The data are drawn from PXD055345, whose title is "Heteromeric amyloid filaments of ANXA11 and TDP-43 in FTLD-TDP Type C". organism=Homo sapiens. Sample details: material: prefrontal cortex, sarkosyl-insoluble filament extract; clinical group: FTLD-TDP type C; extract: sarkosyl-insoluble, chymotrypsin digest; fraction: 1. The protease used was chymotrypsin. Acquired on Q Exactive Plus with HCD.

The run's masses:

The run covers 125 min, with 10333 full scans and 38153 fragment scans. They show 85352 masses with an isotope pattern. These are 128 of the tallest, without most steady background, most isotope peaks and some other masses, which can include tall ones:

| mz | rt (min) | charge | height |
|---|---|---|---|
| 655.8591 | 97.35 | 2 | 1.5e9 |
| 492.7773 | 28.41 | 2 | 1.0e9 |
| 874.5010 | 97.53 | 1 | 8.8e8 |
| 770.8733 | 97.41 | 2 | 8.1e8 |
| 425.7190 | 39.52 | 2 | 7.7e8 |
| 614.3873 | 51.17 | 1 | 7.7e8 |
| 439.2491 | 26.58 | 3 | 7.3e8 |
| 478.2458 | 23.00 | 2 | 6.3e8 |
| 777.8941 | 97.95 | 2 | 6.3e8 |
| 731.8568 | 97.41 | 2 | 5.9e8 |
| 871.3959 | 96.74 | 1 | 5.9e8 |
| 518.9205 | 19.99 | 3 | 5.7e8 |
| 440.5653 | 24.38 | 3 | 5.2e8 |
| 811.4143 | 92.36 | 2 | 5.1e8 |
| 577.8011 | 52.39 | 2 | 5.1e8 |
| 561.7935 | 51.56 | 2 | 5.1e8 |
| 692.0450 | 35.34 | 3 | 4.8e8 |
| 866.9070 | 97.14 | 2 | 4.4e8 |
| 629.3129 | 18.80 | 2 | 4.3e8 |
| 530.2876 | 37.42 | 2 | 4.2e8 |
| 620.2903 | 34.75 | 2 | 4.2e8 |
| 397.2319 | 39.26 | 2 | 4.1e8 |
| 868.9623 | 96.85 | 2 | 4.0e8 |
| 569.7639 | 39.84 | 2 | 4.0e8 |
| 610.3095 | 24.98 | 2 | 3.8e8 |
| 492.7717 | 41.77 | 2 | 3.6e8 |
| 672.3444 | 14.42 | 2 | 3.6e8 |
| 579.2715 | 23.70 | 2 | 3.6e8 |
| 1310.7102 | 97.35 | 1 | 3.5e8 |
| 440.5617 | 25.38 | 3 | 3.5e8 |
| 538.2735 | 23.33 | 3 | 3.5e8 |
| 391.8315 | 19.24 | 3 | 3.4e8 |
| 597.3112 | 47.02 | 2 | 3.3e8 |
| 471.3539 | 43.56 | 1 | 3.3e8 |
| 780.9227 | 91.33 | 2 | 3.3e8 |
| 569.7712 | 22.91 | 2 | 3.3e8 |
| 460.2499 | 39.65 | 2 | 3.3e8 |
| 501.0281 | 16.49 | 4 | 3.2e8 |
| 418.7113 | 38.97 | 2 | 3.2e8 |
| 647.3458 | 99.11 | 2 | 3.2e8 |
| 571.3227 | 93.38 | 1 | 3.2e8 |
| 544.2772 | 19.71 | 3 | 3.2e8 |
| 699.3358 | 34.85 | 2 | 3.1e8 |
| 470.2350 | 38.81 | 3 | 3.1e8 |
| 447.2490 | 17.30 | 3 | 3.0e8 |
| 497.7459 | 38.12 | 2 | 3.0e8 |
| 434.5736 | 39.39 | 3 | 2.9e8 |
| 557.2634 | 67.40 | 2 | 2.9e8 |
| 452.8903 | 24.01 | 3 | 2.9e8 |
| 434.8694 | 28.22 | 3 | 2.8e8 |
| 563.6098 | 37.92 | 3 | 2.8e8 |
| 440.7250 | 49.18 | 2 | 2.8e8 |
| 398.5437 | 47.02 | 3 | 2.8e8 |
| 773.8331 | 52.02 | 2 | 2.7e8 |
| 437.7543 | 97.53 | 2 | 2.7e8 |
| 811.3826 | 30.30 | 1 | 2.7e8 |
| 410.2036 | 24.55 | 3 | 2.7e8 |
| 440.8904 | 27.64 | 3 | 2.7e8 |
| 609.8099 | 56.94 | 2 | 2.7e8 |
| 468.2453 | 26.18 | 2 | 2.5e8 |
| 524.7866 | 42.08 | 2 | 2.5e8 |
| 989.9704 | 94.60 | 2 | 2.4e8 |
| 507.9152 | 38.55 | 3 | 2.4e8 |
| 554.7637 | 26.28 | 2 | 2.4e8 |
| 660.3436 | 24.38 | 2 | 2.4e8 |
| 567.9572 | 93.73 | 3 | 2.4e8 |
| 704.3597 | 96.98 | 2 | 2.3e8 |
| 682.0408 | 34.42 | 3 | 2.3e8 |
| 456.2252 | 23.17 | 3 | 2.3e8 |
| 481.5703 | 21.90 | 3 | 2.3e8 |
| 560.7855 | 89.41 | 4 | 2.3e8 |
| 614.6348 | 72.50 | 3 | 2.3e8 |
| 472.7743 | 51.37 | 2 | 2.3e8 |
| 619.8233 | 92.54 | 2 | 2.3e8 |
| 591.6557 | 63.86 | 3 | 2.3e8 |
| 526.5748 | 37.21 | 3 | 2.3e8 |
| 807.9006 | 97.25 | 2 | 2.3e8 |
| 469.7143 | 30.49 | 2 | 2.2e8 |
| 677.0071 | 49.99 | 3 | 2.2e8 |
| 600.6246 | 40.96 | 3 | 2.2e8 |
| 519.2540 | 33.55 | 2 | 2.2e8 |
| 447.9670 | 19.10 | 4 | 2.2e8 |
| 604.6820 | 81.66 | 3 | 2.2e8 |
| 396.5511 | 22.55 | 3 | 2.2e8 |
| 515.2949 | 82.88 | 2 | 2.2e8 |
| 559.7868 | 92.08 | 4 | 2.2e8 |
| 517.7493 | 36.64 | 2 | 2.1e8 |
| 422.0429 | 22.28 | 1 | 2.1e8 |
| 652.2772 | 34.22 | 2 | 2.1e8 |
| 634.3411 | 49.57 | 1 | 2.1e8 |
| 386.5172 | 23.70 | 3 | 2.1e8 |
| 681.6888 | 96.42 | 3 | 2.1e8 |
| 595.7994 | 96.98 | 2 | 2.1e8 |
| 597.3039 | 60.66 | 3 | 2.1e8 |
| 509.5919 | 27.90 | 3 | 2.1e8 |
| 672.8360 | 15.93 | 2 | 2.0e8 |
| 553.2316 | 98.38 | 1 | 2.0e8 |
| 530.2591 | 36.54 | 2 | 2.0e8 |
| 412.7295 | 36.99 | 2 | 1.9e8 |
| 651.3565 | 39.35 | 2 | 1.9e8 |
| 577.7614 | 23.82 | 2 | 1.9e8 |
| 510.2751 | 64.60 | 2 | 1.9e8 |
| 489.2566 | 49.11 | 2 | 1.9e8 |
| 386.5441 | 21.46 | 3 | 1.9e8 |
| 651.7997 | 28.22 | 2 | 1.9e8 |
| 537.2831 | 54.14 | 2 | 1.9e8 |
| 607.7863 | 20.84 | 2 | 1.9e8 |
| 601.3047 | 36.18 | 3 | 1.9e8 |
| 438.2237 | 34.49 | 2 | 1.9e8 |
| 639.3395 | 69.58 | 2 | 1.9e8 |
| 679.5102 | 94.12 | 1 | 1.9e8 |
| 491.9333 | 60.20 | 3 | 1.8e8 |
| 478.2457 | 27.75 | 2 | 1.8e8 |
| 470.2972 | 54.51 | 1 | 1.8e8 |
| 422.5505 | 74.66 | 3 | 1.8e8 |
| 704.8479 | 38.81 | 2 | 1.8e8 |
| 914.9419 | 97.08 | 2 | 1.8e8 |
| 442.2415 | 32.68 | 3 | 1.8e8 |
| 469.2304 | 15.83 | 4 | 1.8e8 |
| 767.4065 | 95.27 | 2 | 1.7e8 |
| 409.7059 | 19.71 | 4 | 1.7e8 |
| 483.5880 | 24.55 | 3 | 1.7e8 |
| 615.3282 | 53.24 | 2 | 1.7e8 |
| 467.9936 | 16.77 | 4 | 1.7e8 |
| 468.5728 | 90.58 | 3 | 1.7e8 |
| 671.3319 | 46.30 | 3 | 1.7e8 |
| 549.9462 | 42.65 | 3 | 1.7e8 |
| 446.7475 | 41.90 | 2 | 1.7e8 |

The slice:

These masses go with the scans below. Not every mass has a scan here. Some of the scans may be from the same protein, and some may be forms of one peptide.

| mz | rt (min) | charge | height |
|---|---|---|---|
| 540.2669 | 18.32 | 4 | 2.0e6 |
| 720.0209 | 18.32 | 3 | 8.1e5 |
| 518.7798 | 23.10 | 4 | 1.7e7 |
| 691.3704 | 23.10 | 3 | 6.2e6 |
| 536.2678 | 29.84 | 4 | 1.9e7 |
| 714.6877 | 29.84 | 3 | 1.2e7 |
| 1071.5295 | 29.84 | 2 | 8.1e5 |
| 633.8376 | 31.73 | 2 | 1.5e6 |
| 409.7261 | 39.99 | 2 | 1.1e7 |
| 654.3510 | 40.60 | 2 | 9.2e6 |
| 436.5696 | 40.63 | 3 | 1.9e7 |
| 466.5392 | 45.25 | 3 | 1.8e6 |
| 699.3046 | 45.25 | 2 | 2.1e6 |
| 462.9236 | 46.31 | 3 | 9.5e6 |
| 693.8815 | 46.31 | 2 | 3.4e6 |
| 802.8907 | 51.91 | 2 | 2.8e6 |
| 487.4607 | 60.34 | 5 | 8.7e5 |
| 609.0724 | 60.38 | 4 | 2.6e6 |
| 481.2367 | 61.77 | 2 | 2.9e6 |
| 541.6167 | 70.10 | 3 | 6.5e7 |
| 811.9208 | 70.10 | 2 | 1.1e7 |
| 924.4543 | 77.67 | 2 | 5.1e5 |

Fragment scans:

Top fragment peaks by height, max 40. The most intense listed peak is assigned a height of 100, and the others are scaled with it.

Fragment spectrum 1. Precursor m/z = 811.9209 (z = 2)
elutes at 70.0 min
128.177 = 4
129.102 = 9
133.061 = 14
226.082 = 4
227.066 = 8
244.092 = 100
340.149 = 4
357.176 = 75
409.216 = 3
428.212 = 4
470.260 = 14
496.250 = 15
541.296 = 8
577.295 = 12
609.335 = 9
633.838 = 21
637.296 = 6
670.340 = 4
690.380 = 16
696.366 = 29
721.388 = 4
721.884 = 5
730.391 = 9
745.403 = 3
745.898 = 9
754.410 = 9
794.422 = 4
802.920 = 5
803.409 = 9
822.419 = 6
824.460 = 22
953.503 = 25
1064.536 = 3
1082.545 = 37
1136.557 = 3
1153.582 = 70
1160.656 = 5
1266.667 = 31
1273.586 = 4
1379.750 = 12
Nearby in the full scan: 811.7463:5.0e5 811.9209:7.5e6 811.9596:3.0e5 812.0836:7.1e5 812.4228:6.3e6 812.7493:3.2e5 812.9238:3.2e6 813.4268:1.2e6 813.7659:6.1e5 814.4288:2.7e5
Match: DQLLAEEKSISARY
Match confidence: near certain, 99%
Not ruled out: none close
Source protein: Myosin-10 (MYH10, P35580)
Ions assigned: y_3+ +ARY = 409.216, y_4+ +S = 496.250, y_5+ +I = 609.335, y_6+ +S = 696.366, y_7+ +K = 824.460, y_8+ +E = 953.503, y_9+ +E = 1082.545, y_10+ +A = 1153.582, y_10++ = 577.295, y_11+ +L = 1266.667, y_11++ = 633.838, y_12+ +L = 1379.750, y_12++ = 690.380, y_13++ +Q = 754.410, b_2+ +DQ = 244.092, b_3+ +L = 357.176, b_4+ +L = 470.260, b_5+ +A = 541.296, b_6+ +E = 670.340, b_13++ = 721.388, y_9-H2O+ = 1064.536, y_10-NH3+ = 1136.557, y_13-H2O++ = 745.403, y_13-NH3++ = 745.898, b_2-H2O+ = 226.082, b_2-NH3+ = 227.066, b_3-NH3+ = 340.149, prec-H2O++ = 802.920, prec-NH3++ = 803.409, b_13++ isotope = 721.884

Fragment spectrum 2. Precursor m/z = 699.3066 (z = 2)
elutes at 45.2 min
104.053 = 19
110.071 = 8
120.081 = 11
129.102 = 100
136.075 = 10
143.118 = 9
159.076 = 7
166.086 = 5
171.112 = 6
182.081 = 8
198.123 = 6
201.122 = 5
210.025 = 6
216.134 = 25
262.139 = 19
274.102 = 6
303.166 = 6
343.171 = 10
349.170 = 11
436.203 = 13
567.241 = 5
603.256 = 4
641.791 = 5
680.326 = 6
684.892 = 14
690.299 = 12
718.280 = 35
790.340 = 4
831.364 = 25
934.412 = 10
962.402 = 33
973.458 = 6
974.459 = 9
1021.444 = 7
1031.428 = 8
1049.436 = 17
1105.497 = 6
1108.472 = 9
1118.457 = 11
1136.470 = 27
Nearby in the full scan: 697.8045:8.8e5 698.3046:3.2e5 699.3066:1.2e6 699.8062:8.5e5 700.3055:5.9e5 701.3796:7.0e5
Match: RADMEDLMSSKD
Match confidence: near certain, 99%
Not ruled out: none close
Source protein: Myosin-10 (MYH10, P35580)
Ions assigned: y_2+ +KD = 262.139, y_3+ +S = 349.170, y_4+ +S = 436.203, y_5+ +M = 567.241, y_6+ +L = 680.326, b_3+ +RAD = 343.171, b_5+ +ME = 603.256, b_6+ +D = 718.280, b_7+ +L = 831.364, b_8+ +M = 962.402, b_9+ +S = 1049.436, b_10+ +S = 1136.470, b_9-H2O+ = 1031.428, b_10-H2O+ = 1118.457, a_8+ = 934.412, a_9+ = 1021.444, a_10+ = 1108.472, prec-H2O++ = 690.299, SK-H2O internal = 198.123, SK internal = 216.134, SSK internal = 303.166, M immonium = 104.053

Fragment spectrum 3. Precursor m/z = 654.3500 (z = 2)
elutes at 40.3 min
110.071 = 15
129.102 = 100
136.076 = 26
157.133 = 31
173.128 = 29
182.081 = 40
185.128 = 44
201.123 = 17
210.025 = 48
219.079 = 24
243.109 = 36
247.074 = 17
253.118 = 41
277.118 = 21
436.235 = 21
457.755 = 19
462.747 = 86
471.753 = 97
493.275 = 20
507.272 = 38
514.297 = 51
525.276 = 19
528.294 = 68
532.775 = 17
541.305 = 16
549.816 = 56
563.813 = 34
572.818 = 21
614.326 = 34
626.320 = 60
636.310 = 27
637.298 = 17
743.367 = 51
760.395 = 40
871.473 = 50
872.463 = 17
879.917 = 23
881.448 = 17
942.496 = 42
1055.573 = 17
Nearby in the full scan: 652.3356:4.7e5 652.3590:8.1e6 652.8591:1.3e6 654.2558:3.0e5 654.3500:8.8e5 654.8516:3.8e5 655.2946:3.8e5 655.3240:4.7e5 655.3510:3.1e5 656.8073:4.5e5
Match: SQRLEEKALAY
Match confidence: near certain, 99%
Not ruled out: none close
Source protein: Myosin-10 (MYH10, P35580)
Ions assigned: y_1+ +Y = 182.081, y_2+ +A = 253.118, b_5+ = 614.326, b_6+ +E = 743.367, b_7++ +K = 436.235, b_8+ +A = 942.496, b_8++ = 471.753, b_9+ +L = 1055.573, b_9++ = 528.294, b_10++ +A = 563.813, b_8-H2O++ = 462.747, AL-CO internal = 157.133, AL internal = 185.128, Y immonium = 136.076

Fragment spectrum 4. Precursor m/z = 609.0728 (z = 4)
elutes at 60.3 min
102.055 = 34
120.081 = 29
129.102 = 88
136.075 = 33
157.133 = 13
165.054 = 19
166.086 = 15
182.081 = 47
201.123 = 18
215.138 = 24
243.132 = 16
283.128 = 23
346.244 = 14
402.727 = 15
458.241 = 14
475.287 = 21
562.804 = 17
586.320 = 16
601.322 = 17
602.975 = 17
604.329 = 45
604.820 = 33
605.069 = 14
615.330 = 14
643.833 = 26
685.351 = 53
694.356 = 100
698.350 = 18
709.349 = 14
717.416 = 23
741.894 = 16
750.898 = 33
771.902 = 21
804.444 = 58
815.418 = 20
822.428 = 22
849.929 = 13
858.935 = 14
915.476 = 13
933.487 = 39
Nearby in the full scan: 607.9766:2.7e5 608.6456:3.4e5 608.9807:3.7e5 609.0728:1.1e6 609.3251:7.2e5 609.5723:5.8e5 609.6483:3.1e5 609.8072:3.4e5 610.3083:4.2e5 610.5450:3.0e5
Match: ADTKKKVDDDLGTIESLEEAKK
Match confidence: very likely, 90%
Not ruled out: none close
Source protein: Myosin-10 (MYH10, P35580)
Ions assigned: y_3+ +AKK = 346.244, y_4+ +E = 475.287, y_5+ +E = 604.329, y_6+ +L = 717.416, y_7+ +S = 804.444, y_7++ = 402.727, y_8+ +E = 933.487, b_12++ = 643.833, b_13++ +T = 694.356, b_14++ +I = 750.898, b_15++ +E = 815.418, b_16++ +S = 858.935, b_17++ +L = 915.476, y_1-H2O+ = 129.102, y_5-H2O+ = 586.320, y_8-H2O++ = 458.241, b_13-H2O++ = 685.351, b_14-H2O++ = 741.894, b_16-H2O++ = 849.929, prec-NH3++++ = 604.820, SL internal = 201.123, TI internal = 215.138, IE internal = 243.132, E immonium = 102.055, prec-NH3++++ isotope = 605.069

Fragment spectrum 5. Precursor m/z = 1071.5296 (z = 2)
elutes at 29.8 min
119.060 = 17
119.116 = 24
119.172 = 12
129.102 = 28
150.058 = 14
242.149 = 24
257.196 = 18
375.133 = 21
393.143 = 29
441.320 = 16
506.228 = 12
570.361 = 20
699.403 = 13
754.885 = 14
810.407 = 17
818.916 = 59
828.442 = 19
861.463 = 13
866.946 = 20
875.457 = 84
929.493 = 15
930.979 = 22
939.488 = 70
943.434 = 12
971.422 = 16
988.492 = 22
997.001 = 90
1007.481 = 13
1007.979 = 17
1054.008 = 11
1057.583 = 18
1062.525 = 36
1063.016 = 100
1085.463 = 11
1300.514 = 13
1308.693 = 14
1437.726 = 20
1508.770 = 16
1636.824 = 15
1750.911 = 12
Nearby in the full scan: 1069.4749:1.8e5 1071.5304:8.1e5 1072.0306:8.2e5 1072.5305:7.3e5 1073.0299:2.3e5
Match: KKALEEETKNHEAQIQDM
Match confidence: near certain, 99%
Not ruled out: none close
Source protein: Myosin-10 (MYH10, P35580)
Ions assigned: y_1+ +M = 150.058, y_3+ +QD = 393.143, y_4+ +I = 506.228, y_8+ = 971.422, y_9+ +N = 1085.463, y_16++ = 943.434, y_17++ +K = 1007.481, b_2+ +KK = 257.196, b_4+ +AL = 441.320, b_5+ +E = 570.361, b_6+ +E = 699.403, b_7+ +E = 828.442, b_8+ +T = 929.493, b_9+ +K = 1057.583, b_11+ +NH = 1308.693, b_12+ +E = 1437.726, b_13+ +A = 1508.770, b_13++ = 754.885, b_14+ +Q = 1636.824, b_14++ = 818.916, b_15++ +I = 875.457, b_16++ +Q = 939.488, b_17++ +D = 997.001, y_3-H2O+ = 375.133, b_14-NH3++ = 810.407, b_15-NH3++ = 866.946, b_16-NH3++ = 930.979, b_17-NH3++ = 988.492, prec-H2O++ = 1062.525, prec-NH3++ = 1063.016, QI internal = 242.149, y_17++ isotope = 1007.979

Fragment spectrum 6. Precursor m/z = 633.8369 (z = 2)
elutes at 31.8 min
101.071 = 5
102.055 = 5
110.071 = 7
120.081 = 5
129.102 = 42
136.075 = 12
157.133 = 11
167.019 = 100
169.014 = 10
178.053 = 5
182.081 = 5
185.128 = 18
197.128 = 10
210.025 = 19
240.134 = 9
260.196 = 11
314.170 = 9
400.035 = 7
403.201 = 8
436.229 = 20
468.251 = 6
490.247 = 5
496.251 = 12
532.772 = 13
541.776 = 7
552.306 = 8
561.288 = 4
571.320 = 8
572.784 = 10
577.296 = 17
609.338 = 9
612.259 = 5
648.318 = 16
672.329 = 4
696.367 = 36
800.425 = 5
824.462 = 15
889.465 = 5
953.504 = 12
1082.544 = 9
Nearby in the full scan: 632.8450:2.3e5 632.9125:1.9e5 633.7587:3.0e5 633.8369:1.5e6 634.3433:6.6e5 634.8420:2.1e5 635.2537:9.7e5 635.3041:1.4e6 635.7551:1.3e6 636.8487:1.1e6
Relative to scan 1, this peptide measures about 356.17 Da lighter. Shared peaks include that scan's y_4+, y_5+, y_6+, y_7+, y_8+, y_9+ and y_10++. Moved by the same mass: that scan's b_5+ to 185.128 (b_2+ here), b_6+ to 314.170 (b_3+ here).
Match: LAEEKSISARY
Match confidence: near certain, 99%
Not ruled out: none close
Source protein: Myosin-10 (MYH10, P35580)
Ions assigned: y_1+ +Y = 182.081, y_4+ +SAR = 496.251, y_5+ +I = 609.338, y_6+ +S = 696.367, y_7+ +K = 824.462, y_8+ +E = 953.504, y_9+ +E = 1082.544, y_9++ = 541.776, y_10++ +A = 577.296, b_2+ +LA = 185.128, b_3+ +E = 314.170, y_8-H2O++ = 468.251, y_9-H2O++ = 532.772, a_2+ = 157.133, E immonium = 102.055, Y immonium = 136.075

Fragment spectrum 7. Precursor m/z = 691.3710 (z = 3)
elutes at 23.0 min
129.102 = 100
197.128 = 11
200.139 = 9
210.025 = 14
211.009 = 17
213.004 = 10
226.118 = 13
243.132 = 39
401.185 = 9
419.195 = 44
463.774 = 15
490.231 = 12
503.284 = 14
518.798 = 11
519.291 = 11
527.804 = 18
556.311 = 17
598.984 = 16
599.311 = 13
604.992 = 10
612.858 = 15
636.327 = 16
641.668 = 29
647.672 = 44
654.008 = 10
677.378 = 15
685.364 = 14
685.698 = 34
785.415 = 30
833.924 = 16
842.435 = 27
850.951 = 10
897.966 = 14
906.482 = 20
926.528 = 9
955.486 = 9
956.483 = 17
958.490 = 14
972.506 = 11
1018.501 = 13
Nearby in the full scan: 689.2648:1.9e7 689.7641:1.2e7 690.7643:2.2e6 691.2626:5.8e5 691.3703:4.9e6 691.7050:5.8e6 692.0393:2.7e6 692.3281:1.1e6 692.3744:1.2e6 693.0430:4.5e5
Match: KANLEKNKQGLETDNKEL
Match confidence: near certain, 99%
Not ruled out: none close
Source protein: Myosin-10 (MYH10, P35580)
Ions assigned: y_4+ = 503.284, y_9+ = 1018.501, y_17++ = 972.506, b_2+ +KA = 200.139, b_5+ +NLE = 556.311, b_8++ +KNK = 463.774, b_9++ +Q = 527.804, b_11++ +GL = 612.858, b_12++ +E = 677.378, b_14++ +TD = 785.415, b_15++ +N = 842.435, b_16++ +K = 906.482, y_2-H2O+ = 243.132, b_9-H2O++ = 518.798, b_9-NH3++ = 519.291, b_15-NH3++ = 833.924, b_16-NH3++ = 897.966, prec-H2O+++ = 685.364, prec-NH3+++ = 685.698

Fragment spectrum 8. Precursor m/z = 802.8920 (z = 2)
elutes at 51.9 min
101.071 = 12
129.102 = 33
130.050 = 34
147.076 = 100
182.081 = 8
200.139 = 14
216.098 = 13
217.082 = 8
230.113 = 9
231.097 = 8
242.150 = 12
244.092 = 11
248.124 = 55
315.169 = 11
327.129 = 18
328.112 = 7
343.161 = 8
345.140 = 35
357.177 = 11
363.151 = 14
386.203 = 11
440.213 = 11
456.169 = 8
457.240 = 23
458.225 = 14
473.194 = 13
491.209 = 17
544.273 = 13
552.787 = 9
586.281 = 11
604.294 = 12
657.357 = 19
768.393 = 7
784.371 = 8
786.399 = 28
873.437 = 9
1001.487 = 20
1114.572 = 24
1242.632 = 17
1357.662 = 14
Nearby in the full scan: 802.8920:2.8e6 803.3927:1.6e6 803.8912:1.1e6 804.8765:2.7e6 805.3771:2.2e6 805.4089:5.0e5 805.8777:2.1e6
Match: AKDAASLESQLQDTQ
Match confidence: near certain, 99%
Not ruled out: none close
Source protein: Myosin-10 (MYH10, P35580)
Ions assigned: y_1+ +Q = 147.076, y_2+ +T = 248.124, y_3+ +D = 363.151, y_4+ +Q = 491.209, y_5+ +L = 604.294, b_2+ +AK = 200.139, b_3+ +D = 315.169, b_4+ +A = 386.203, b_5+ +A = 457.240, b_6+ +S = 544.273, b_7+ +L = 657.357, b_8+ +E = 786.399, b_9+ +S = 873.437, b_10+ +Q = 1001.487, b_11+ +L = 1114.572, b_12+ +Q = 1242.632, b_13+ +D = 1357.662, y_1-NH3+ = 130.050, y_2-H2O+ = 230.113, y_2-NH3+ = 231.097, y_3-H2O+ = 345.140, y_4-H2O+ = 473.194, y_5-H2O+ = 586.281, b_5-NH3+ = 440.213, b_8-H2O+ = 768.393, SQ internal = 216.098, ES internal = 217.082, QL internal = 242.150, QD internal = 244.092, LQD internal = 357.177, LESQ internal = 458.225, Q immonium = 101.071

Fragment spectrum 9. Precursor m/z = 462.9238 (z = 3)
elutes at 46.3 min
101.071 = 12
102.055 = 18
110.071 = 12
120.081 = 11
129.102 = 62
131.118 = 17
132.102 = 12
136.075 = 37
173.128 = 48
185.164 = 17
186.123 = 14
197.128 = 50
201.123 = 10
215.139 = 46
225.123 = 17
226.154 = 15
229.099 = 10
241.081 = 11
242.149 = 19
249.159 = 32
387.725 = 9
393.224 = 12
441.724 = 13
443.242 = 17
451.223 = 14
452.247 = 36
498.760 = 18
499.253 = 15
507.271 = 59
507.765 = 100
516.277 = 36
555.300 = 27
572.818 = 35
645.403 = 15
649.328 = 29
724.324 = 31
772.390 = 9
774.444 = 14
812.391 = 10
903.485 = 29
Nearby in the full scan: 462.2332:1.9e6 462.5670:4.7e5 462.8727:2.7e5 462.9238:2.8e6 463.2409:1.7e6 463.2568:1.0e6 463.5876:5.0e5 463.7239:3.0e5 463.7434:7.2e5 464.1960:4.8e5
Match: ELLQEETRQKL
Match confidence: near certain, 99%
Not ruled out: none close
Source protein: Myosin-10 (MYH10, P35580) (or a close relative)
Ions assigned: y_1+ +L = 132.102, y_5+ = 645.403, y_6+ +E = 774.444, y_6++ = 387.725, y_7+ +E = 903.485, y_7++ = 452.247, y_8++ +Q = 516.277, y_9++ +L = 572.818, y_7-H2O++ = 443.242, y_8-H2O++ = 507.271, y_8-NH3++ = 507.765, b_2-H2O+ = 225.123, a_1+ = 102.055, a_2+ = 215.139, LQ internal = 242.149, Q immonium = 101.071

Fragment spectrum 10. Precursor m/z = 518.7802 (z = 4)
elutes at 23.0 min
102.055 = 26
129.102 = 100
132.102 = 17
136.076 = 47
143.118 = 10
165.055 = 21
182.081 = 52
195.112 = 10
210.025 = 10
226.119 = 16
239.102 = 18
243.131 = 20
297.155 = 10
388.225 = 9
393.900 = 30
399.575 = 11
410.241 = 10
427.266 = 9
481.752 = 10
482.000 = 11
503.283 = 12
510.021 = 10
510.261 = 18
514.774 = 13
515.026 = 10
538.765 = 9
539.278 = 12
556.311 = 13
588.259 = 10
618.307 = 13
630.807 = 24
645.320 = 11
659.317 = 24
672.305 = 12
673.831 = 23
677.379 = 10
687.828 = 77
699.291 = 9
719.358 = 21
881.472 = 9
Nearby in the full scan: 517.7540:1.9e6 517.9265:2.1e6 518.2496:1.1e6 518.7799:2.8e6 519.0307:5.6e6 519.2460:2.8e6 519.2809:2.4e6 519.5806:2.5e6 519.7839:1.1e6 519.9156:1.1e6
Same neutral mass as scan 7, at another charge and at about the same time. Shared peaks include that scan's b_5+, b_12++ and y_4+.
Match: KANLEKNKQGLETDNKEL
Match confidence: very likely, 90%
Not ruled out: none close
Source protein: Myosin-10 (MYH10, P35580)
Ions assigned: y_1+ +L = 132.102, y_4+ +NKE = 503.283, y_5+ +D = 618.307, y_6+ +T = 719.358, b_4+ = 427.266, b_5+ +E = 556.311, b_12++ = 677.379, y_2-H2O+ = 243.131, b_3-NH3+ = 297.155, b_4-NH3+ = 410.241, b_5-NH3+ = 539.278, E immonium = 102.055

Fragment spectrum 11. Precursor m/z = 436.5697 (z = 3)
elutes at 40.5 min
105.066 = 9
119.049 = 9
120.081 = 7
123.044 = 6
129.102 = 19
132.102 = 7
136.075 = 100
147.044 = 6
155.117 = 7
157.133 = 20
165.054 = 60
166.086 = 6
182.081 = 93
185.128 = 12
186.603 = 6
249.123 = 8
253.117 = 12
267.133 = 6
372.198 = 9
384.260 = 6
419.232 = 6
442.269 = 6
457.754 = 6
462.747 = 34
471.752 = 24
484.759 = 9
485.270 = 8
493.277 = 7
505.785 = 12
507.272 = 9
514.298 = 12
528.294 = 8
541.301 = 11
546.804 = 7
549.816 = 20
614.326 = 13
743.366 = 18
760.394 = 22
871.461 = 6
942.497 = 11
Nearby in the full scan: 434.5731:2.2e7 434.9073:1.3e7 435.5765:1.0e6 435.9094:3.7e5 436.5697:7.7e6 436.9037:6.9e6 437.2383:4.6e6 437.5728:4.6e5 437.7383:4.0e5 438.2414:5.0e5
Same neutral mass as scan 3, at another charge and at about the same time. Recurring here: scan 3's b_5+, b_6+, b_8+, b_8++, b_9++, y_1+ and y_2+.
Match: SQRLEEKALAY
Match confidence: near certain, 99%
Not ruled out: none close
Source protein: Myosin-10 (MYH10, P35580)
Ions assigned: y_1+ +Y = 182.081, y_2+ +A = 253.117, y_9++ = 546.804, b_3+ +SQR = 372.198, b_3++ = 186.603, b_5+ +LE = 614.326, b_6+ +E = 743.366, b_7+ +K = 871.461, b_8+ +A = 942.497, b_8++ = 471.752, b_9++ +L = 528.294, b_8-H2O++ = 462.747, AL-CO internal = 157.133, AL internal = 185.128, KALA internal = 384.260, Y immonium = 136.075

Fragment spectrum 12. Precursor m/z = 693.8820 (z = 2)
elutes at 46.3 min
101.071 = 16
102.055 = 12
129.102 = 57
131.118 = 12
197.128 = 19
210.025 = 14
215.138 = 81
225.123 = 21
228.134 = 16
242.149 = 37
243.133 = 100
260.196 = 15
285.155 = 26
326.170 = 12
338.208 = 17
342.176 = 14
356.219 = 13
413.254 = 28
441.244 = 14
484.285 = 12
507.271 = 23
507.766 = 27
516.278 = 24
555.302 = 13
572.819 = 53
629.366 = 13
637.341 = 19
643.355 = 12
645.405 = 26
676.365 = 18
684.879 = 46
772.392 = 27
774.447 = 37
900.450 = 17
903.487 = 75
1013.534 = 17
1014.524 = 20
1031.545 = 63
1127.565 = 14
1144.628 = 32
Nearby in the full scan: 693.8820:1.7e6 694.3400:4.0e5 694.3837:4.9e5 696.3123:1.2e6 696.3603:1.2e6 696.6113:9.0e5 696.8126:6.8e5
Same neutral mass as scan 9, in a different charge state and at about the same time. Shared peaks include that scan's y_5+, y_6+, y_7+, y_8++ and y_9++.
Match: ELLQEETRQKL
Match confidence: near certain, 99%
Not ruled out: none close
Source protein: Myosin-10 (MYH10, P35580) (or a close relative)
Ions assigned: y_2+ +KL = 260.196, y_5+ +TRQ = 645.405, y_6+ +E = 774.447, y_7+ +E = 903.487, y_8+ +Q = 1031.545, y_8++ = 516.278, y_9+ +L = 1144.628, y_9++ = 572.819, y_10++ +L = 629.366, b_2+ +EL = 243.133, b_3+ +L = 356.219, b_9+ = 1127.565, y_8-H2O+ = 1013.534, y_8-NH3+ = 1014.524, y_8-H2O++ = 507.271, y_8-NH3++ = 507.766, b_2-H2O+ = 225.123, b_3-H2O+ = 338.208, a_1+ = 102.055, a_2+ = 215.138, prec-H2O++ = 684.879, LQ internal = 242.149, Q immonium = 101.071

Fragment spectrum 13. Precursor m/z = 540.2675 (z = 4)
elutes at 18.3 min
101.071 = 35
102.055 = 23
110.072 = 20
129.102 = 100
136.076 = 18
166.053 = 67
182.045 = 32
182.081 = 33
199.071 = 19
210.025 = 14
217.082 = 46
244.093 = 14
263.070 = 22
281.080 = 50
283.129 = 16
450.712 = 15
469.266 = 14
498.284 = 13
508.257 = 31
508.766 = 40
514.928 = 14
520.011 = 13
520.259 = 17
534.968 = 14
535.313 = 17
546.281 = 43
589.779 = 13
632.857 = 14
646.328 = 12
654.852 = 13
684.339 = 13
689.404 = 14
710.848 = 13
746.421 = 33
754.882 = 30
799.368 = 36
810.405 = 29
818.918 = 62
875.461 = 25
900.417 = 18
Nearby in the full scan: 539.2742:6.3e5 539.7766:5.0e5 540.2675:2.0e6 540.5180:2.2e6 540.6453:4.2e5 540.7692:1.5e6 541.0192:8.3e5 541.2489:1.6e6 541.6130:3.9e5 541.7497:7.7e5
Compared with scan 5, the neutral mass is about 16.00 Da heavier. The peaks in common include that scan's b_13++, b_14++ and b_15++. Shifted by that mass: that scan's y_1+ to 166.053.
Match: KKALEEETKNHEAQIQDM(+15.99)
Match confidence: very likely, 90%
Not ruled out: none close
Source protein: Myosin-10 (MYH10, P35580)
Ions assigned: y_1+ +M(+15.99) = 166.053, y_2+ +D = 281.080, b_2++ +KK = 129.102, b_11++ = 654.852, b_13++ +EA = 754.882, b_14++ +Q = 818.918, b_14+++ = 546.281, b_15++ +I = 875.461, y_2-CH4SO+ = 217.082, y_2-H2O+ = 263.070, b_14-NH3++ = 810.405, QD internal = 244.093, Q immonium = 101.071, E immonium = 102.055, H immonium = 110.072

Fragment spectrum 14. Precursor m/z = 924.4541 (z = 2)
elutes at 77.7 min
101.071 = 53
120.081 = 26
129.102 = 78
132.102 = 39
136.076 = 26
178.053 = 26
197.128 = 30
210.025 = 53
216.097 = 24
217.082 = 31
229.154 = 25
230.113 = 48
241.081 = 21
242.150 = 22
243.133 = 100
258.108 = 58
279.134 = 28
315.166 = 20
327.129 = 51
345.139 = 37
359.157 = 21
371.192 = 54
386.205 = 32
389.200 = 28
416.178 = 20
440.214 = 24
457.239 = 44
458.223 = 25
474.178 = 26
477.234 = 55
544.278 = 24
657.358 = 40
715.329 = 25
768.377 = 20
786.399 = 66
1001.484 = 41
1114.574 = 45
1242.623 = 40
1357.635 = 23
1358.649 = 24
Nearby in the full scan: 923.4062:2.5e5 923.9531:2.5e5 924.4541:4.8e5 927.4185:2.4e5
Match: AKDAASLESQLQDTQEL selected as M+1
Match confidence: near certain, 99%
Not ruled out: none close
Source protein: Myosin-10 (MYH10, P35580)
Ions assigned: y_1+ +L = 132.102, y_3+ +QE = 389.200, b_3+ +AKD = 315.166, b_4+ +A = 386.205, b_5+ +A = 457.239, b_6+ +S = 544.278, b_7+ +L = 657.358, b_8+ +E = 786.399, b_10+ +SQ = 1001.484, b_11+ +L = 1114.574, b_12+ +Q = 1242.623, b_13+ +D = 1357.635, y_2-H2O+ = 243.133, y_3-H2O+ = 371.192, y_6-H2O+ = 715.329, b_5-NH3+ = 440.214, b_8-H2O+ = 768.377, SQ internal = 216.097, ES internal = 217.082, TQ internal = 230.113, QL internal = 242.150, QE internal = 258.108, ESQ-H2O internal = 327.129, ESQ internal = 345.139, TQE internal = 359.157, LESQ internal = 458.223, Q immonium = 101.071, b_13+ isotope = 1358.649

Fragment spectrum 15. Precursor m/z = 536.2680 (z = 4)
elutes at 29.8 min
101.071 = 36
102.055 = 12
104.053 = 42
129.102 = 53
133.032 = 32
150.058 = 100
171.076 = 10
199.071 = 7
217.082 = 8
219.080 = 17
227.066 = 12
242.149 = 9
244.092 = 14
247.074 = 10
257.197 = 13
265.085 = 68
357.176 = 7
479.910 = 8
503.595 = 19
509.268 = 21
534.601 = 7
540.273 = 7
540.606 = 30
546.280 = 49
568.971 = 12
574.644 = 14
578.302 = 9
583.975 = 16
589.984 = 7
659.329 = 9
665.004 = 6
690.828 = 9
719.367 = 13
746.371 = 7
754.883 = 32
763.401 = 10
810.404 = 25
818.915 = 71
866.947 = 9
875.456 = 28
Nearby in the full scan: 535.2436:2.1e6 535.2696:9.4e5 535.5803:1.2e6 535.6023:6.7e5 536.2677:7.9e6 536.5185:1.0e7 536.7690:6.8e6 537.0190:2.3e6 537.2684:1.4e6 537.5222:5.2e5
Same neutral mass as scan 5, in a different charge state and at about the same time. The peaks in common include scan 5's b_2+, b_13++, b_14++, b_15++ and y_1+.
Match: KKALEEETKNHEAQIQDM
Match confidence: very likely, 90%
Not ruled out: none close
Source protein: Myosin-10 (MYH10, P35580)
Ions assigned: y_1+ +M = 150.058, y_2+ +D = 265.085, b_2+ +KK = 257.197, b_2++ = 129.102, b_12++ = 719.367, b_12+++ = 479.910, b_13++ +A = 754.883, b_13+++ = 503.595, b_14++ +Q = 818.915, b_14+++ = 546.280, b_15++ +I = 875.456, b_15+++ = 583.975, b_17+++ +QD = 665.004, y_2-H2O+ = 247.074, b_13-NH3++ = 746.371, b_14-NH3++ = 810.404, b_15-NH3++ = 866.947, QI internal = 242.149, QD internal = 244.092, IQD internal = 357.176, Q immonium = 101.071, E immonium = 102.055, M immonium = 104.053

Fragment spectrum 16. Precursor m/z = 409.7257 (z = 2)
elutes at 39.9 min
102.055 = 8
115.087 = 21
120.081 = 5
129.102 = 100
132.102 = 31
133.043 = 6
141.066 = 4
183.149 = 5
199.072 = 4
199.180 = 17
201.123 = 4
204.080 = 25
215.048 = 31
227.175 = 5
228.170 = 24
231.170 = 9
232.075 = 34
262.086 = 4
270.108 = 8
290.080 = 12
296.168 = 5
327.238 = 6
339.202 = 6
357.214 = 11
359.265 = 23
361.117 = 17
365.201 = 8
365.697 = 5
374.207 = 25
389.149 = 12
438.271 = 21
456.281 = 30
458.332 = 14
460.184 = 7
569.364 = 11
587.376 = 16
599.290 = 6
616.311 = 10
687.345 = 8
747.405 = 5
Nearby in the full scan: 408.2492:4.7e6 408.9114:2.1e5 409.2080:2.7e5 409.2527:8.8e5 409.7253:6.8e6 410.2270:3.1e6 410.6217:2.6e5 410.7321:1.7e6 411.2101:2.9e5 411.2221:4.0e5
Match: AC(+57.02)EVKVL
Match confidence: near certain, 99%
Not ruled out: none close
Source protein: Myosin-10 (MYH10, P35580)
Ions assigned: y_1+ +L = 132.102, y_2+ +V = 231.170, y_3+ +K = 359.265, y_4+ +V = 458.332, y_5+ +E = 587.376, y_6+ +C(+57.02) = 747.405, y_6++ = 374.207, b_2+ +AC(+57.02) = 232.075, b_3+ +E = 361.117, b_4+ +V = 460.184, b_6+ +KV = 687.345, y_5-H2O+ = 569.364, y_6-H2O++ = 365.201, y_6-NH3++ = 365.697, a_2+ = 204.080, VKV internal = 327.238, EVK-H2O internal = 339.202, EVK internal = 357.214, C(+57.02)EV internal = 389.149, EVKV internal = 456.281, E immonium = 102.055, C(cam) immonium = 133.043

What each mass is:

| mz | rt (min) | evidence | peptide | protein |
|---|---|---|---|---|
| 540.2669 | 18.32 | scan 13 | KKALEEETKNHEAQIQDM(+15.99) | MYH10 |
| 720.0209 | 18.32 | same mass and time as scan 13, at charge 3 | KKALEEETKNHEAQIQDM(+15.99) | MYH10 |
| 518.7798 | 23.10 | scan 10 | KANLEKNKQGLETDNKEL | MYH10 |
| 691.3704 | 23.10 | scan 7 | KANLEKNKQGLETDNKEL | MYH10 |
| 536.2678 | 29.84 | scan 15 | KKALEEETKNHEAQIQDM | MYH10 |
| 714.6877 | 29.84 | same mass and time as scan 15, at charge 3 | KKALEEETKNHEAQIQDM | MYH10 |
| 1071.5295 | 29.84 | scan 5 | KKALEEETKNHEAQIQDM | MYH10 |
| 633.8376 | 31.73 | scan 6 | LAEEKSISARY | MYH10 |
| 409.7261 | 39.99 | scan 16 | AC(+57.02)EVKVL | MYH10 |
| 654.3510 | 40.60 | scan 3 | SQRLEEKALAY | MYH10 |
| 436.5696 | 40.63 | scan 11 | SQRLEEKALAY | MYH10 |
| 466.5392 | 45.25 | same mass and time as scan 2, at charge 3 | RADMEDLMSSKD | MYH10 |
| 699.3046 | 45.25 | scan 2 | RADMEDLMSSKD | MYH10 |
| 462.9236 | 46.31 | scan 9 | ELLQEETRQKL | MYH10 (or a close relative) |
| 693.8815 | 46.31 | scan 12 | ELLQEETRQKL | MYH10 (or a close relative) |
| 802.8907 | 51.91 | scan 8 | AKDAASLESQLQDTQ | MYH10 |
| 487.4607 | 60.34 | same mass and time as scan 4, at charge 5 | ADTKKKVDDDLGTIESLEEAKK | MYH10 |
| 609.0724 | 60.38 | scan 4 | ADTKKKVDDDLGTIESLEEAKK | MYH10 |
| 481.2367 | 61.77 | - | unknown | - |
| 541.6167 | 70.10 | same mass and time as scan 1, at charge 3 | DQLLAEEKSISARY | MYH10 |
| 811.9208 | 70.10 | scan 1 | DQLLAEEKSISARY | MYH10 |
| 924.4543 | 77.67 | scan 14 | AKDAASLESQLQDTQEL selected as M+1 | MYH10 |

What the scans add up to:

- Scans 1, 2, 3, 4, 5, 6, 7, 8, 9, 10, 11, 12, 13, 14, 15 and 16: 11 peptides of Myosin-10 (MYH10, P35580). These scans cover residues 1180-1197, 1219-1243, 1307-1332, 1374-1395, 1405-1415, 1454-1467 and 1510-1521 of its 1976 residues. 1 of the peptides could also come from a close relative.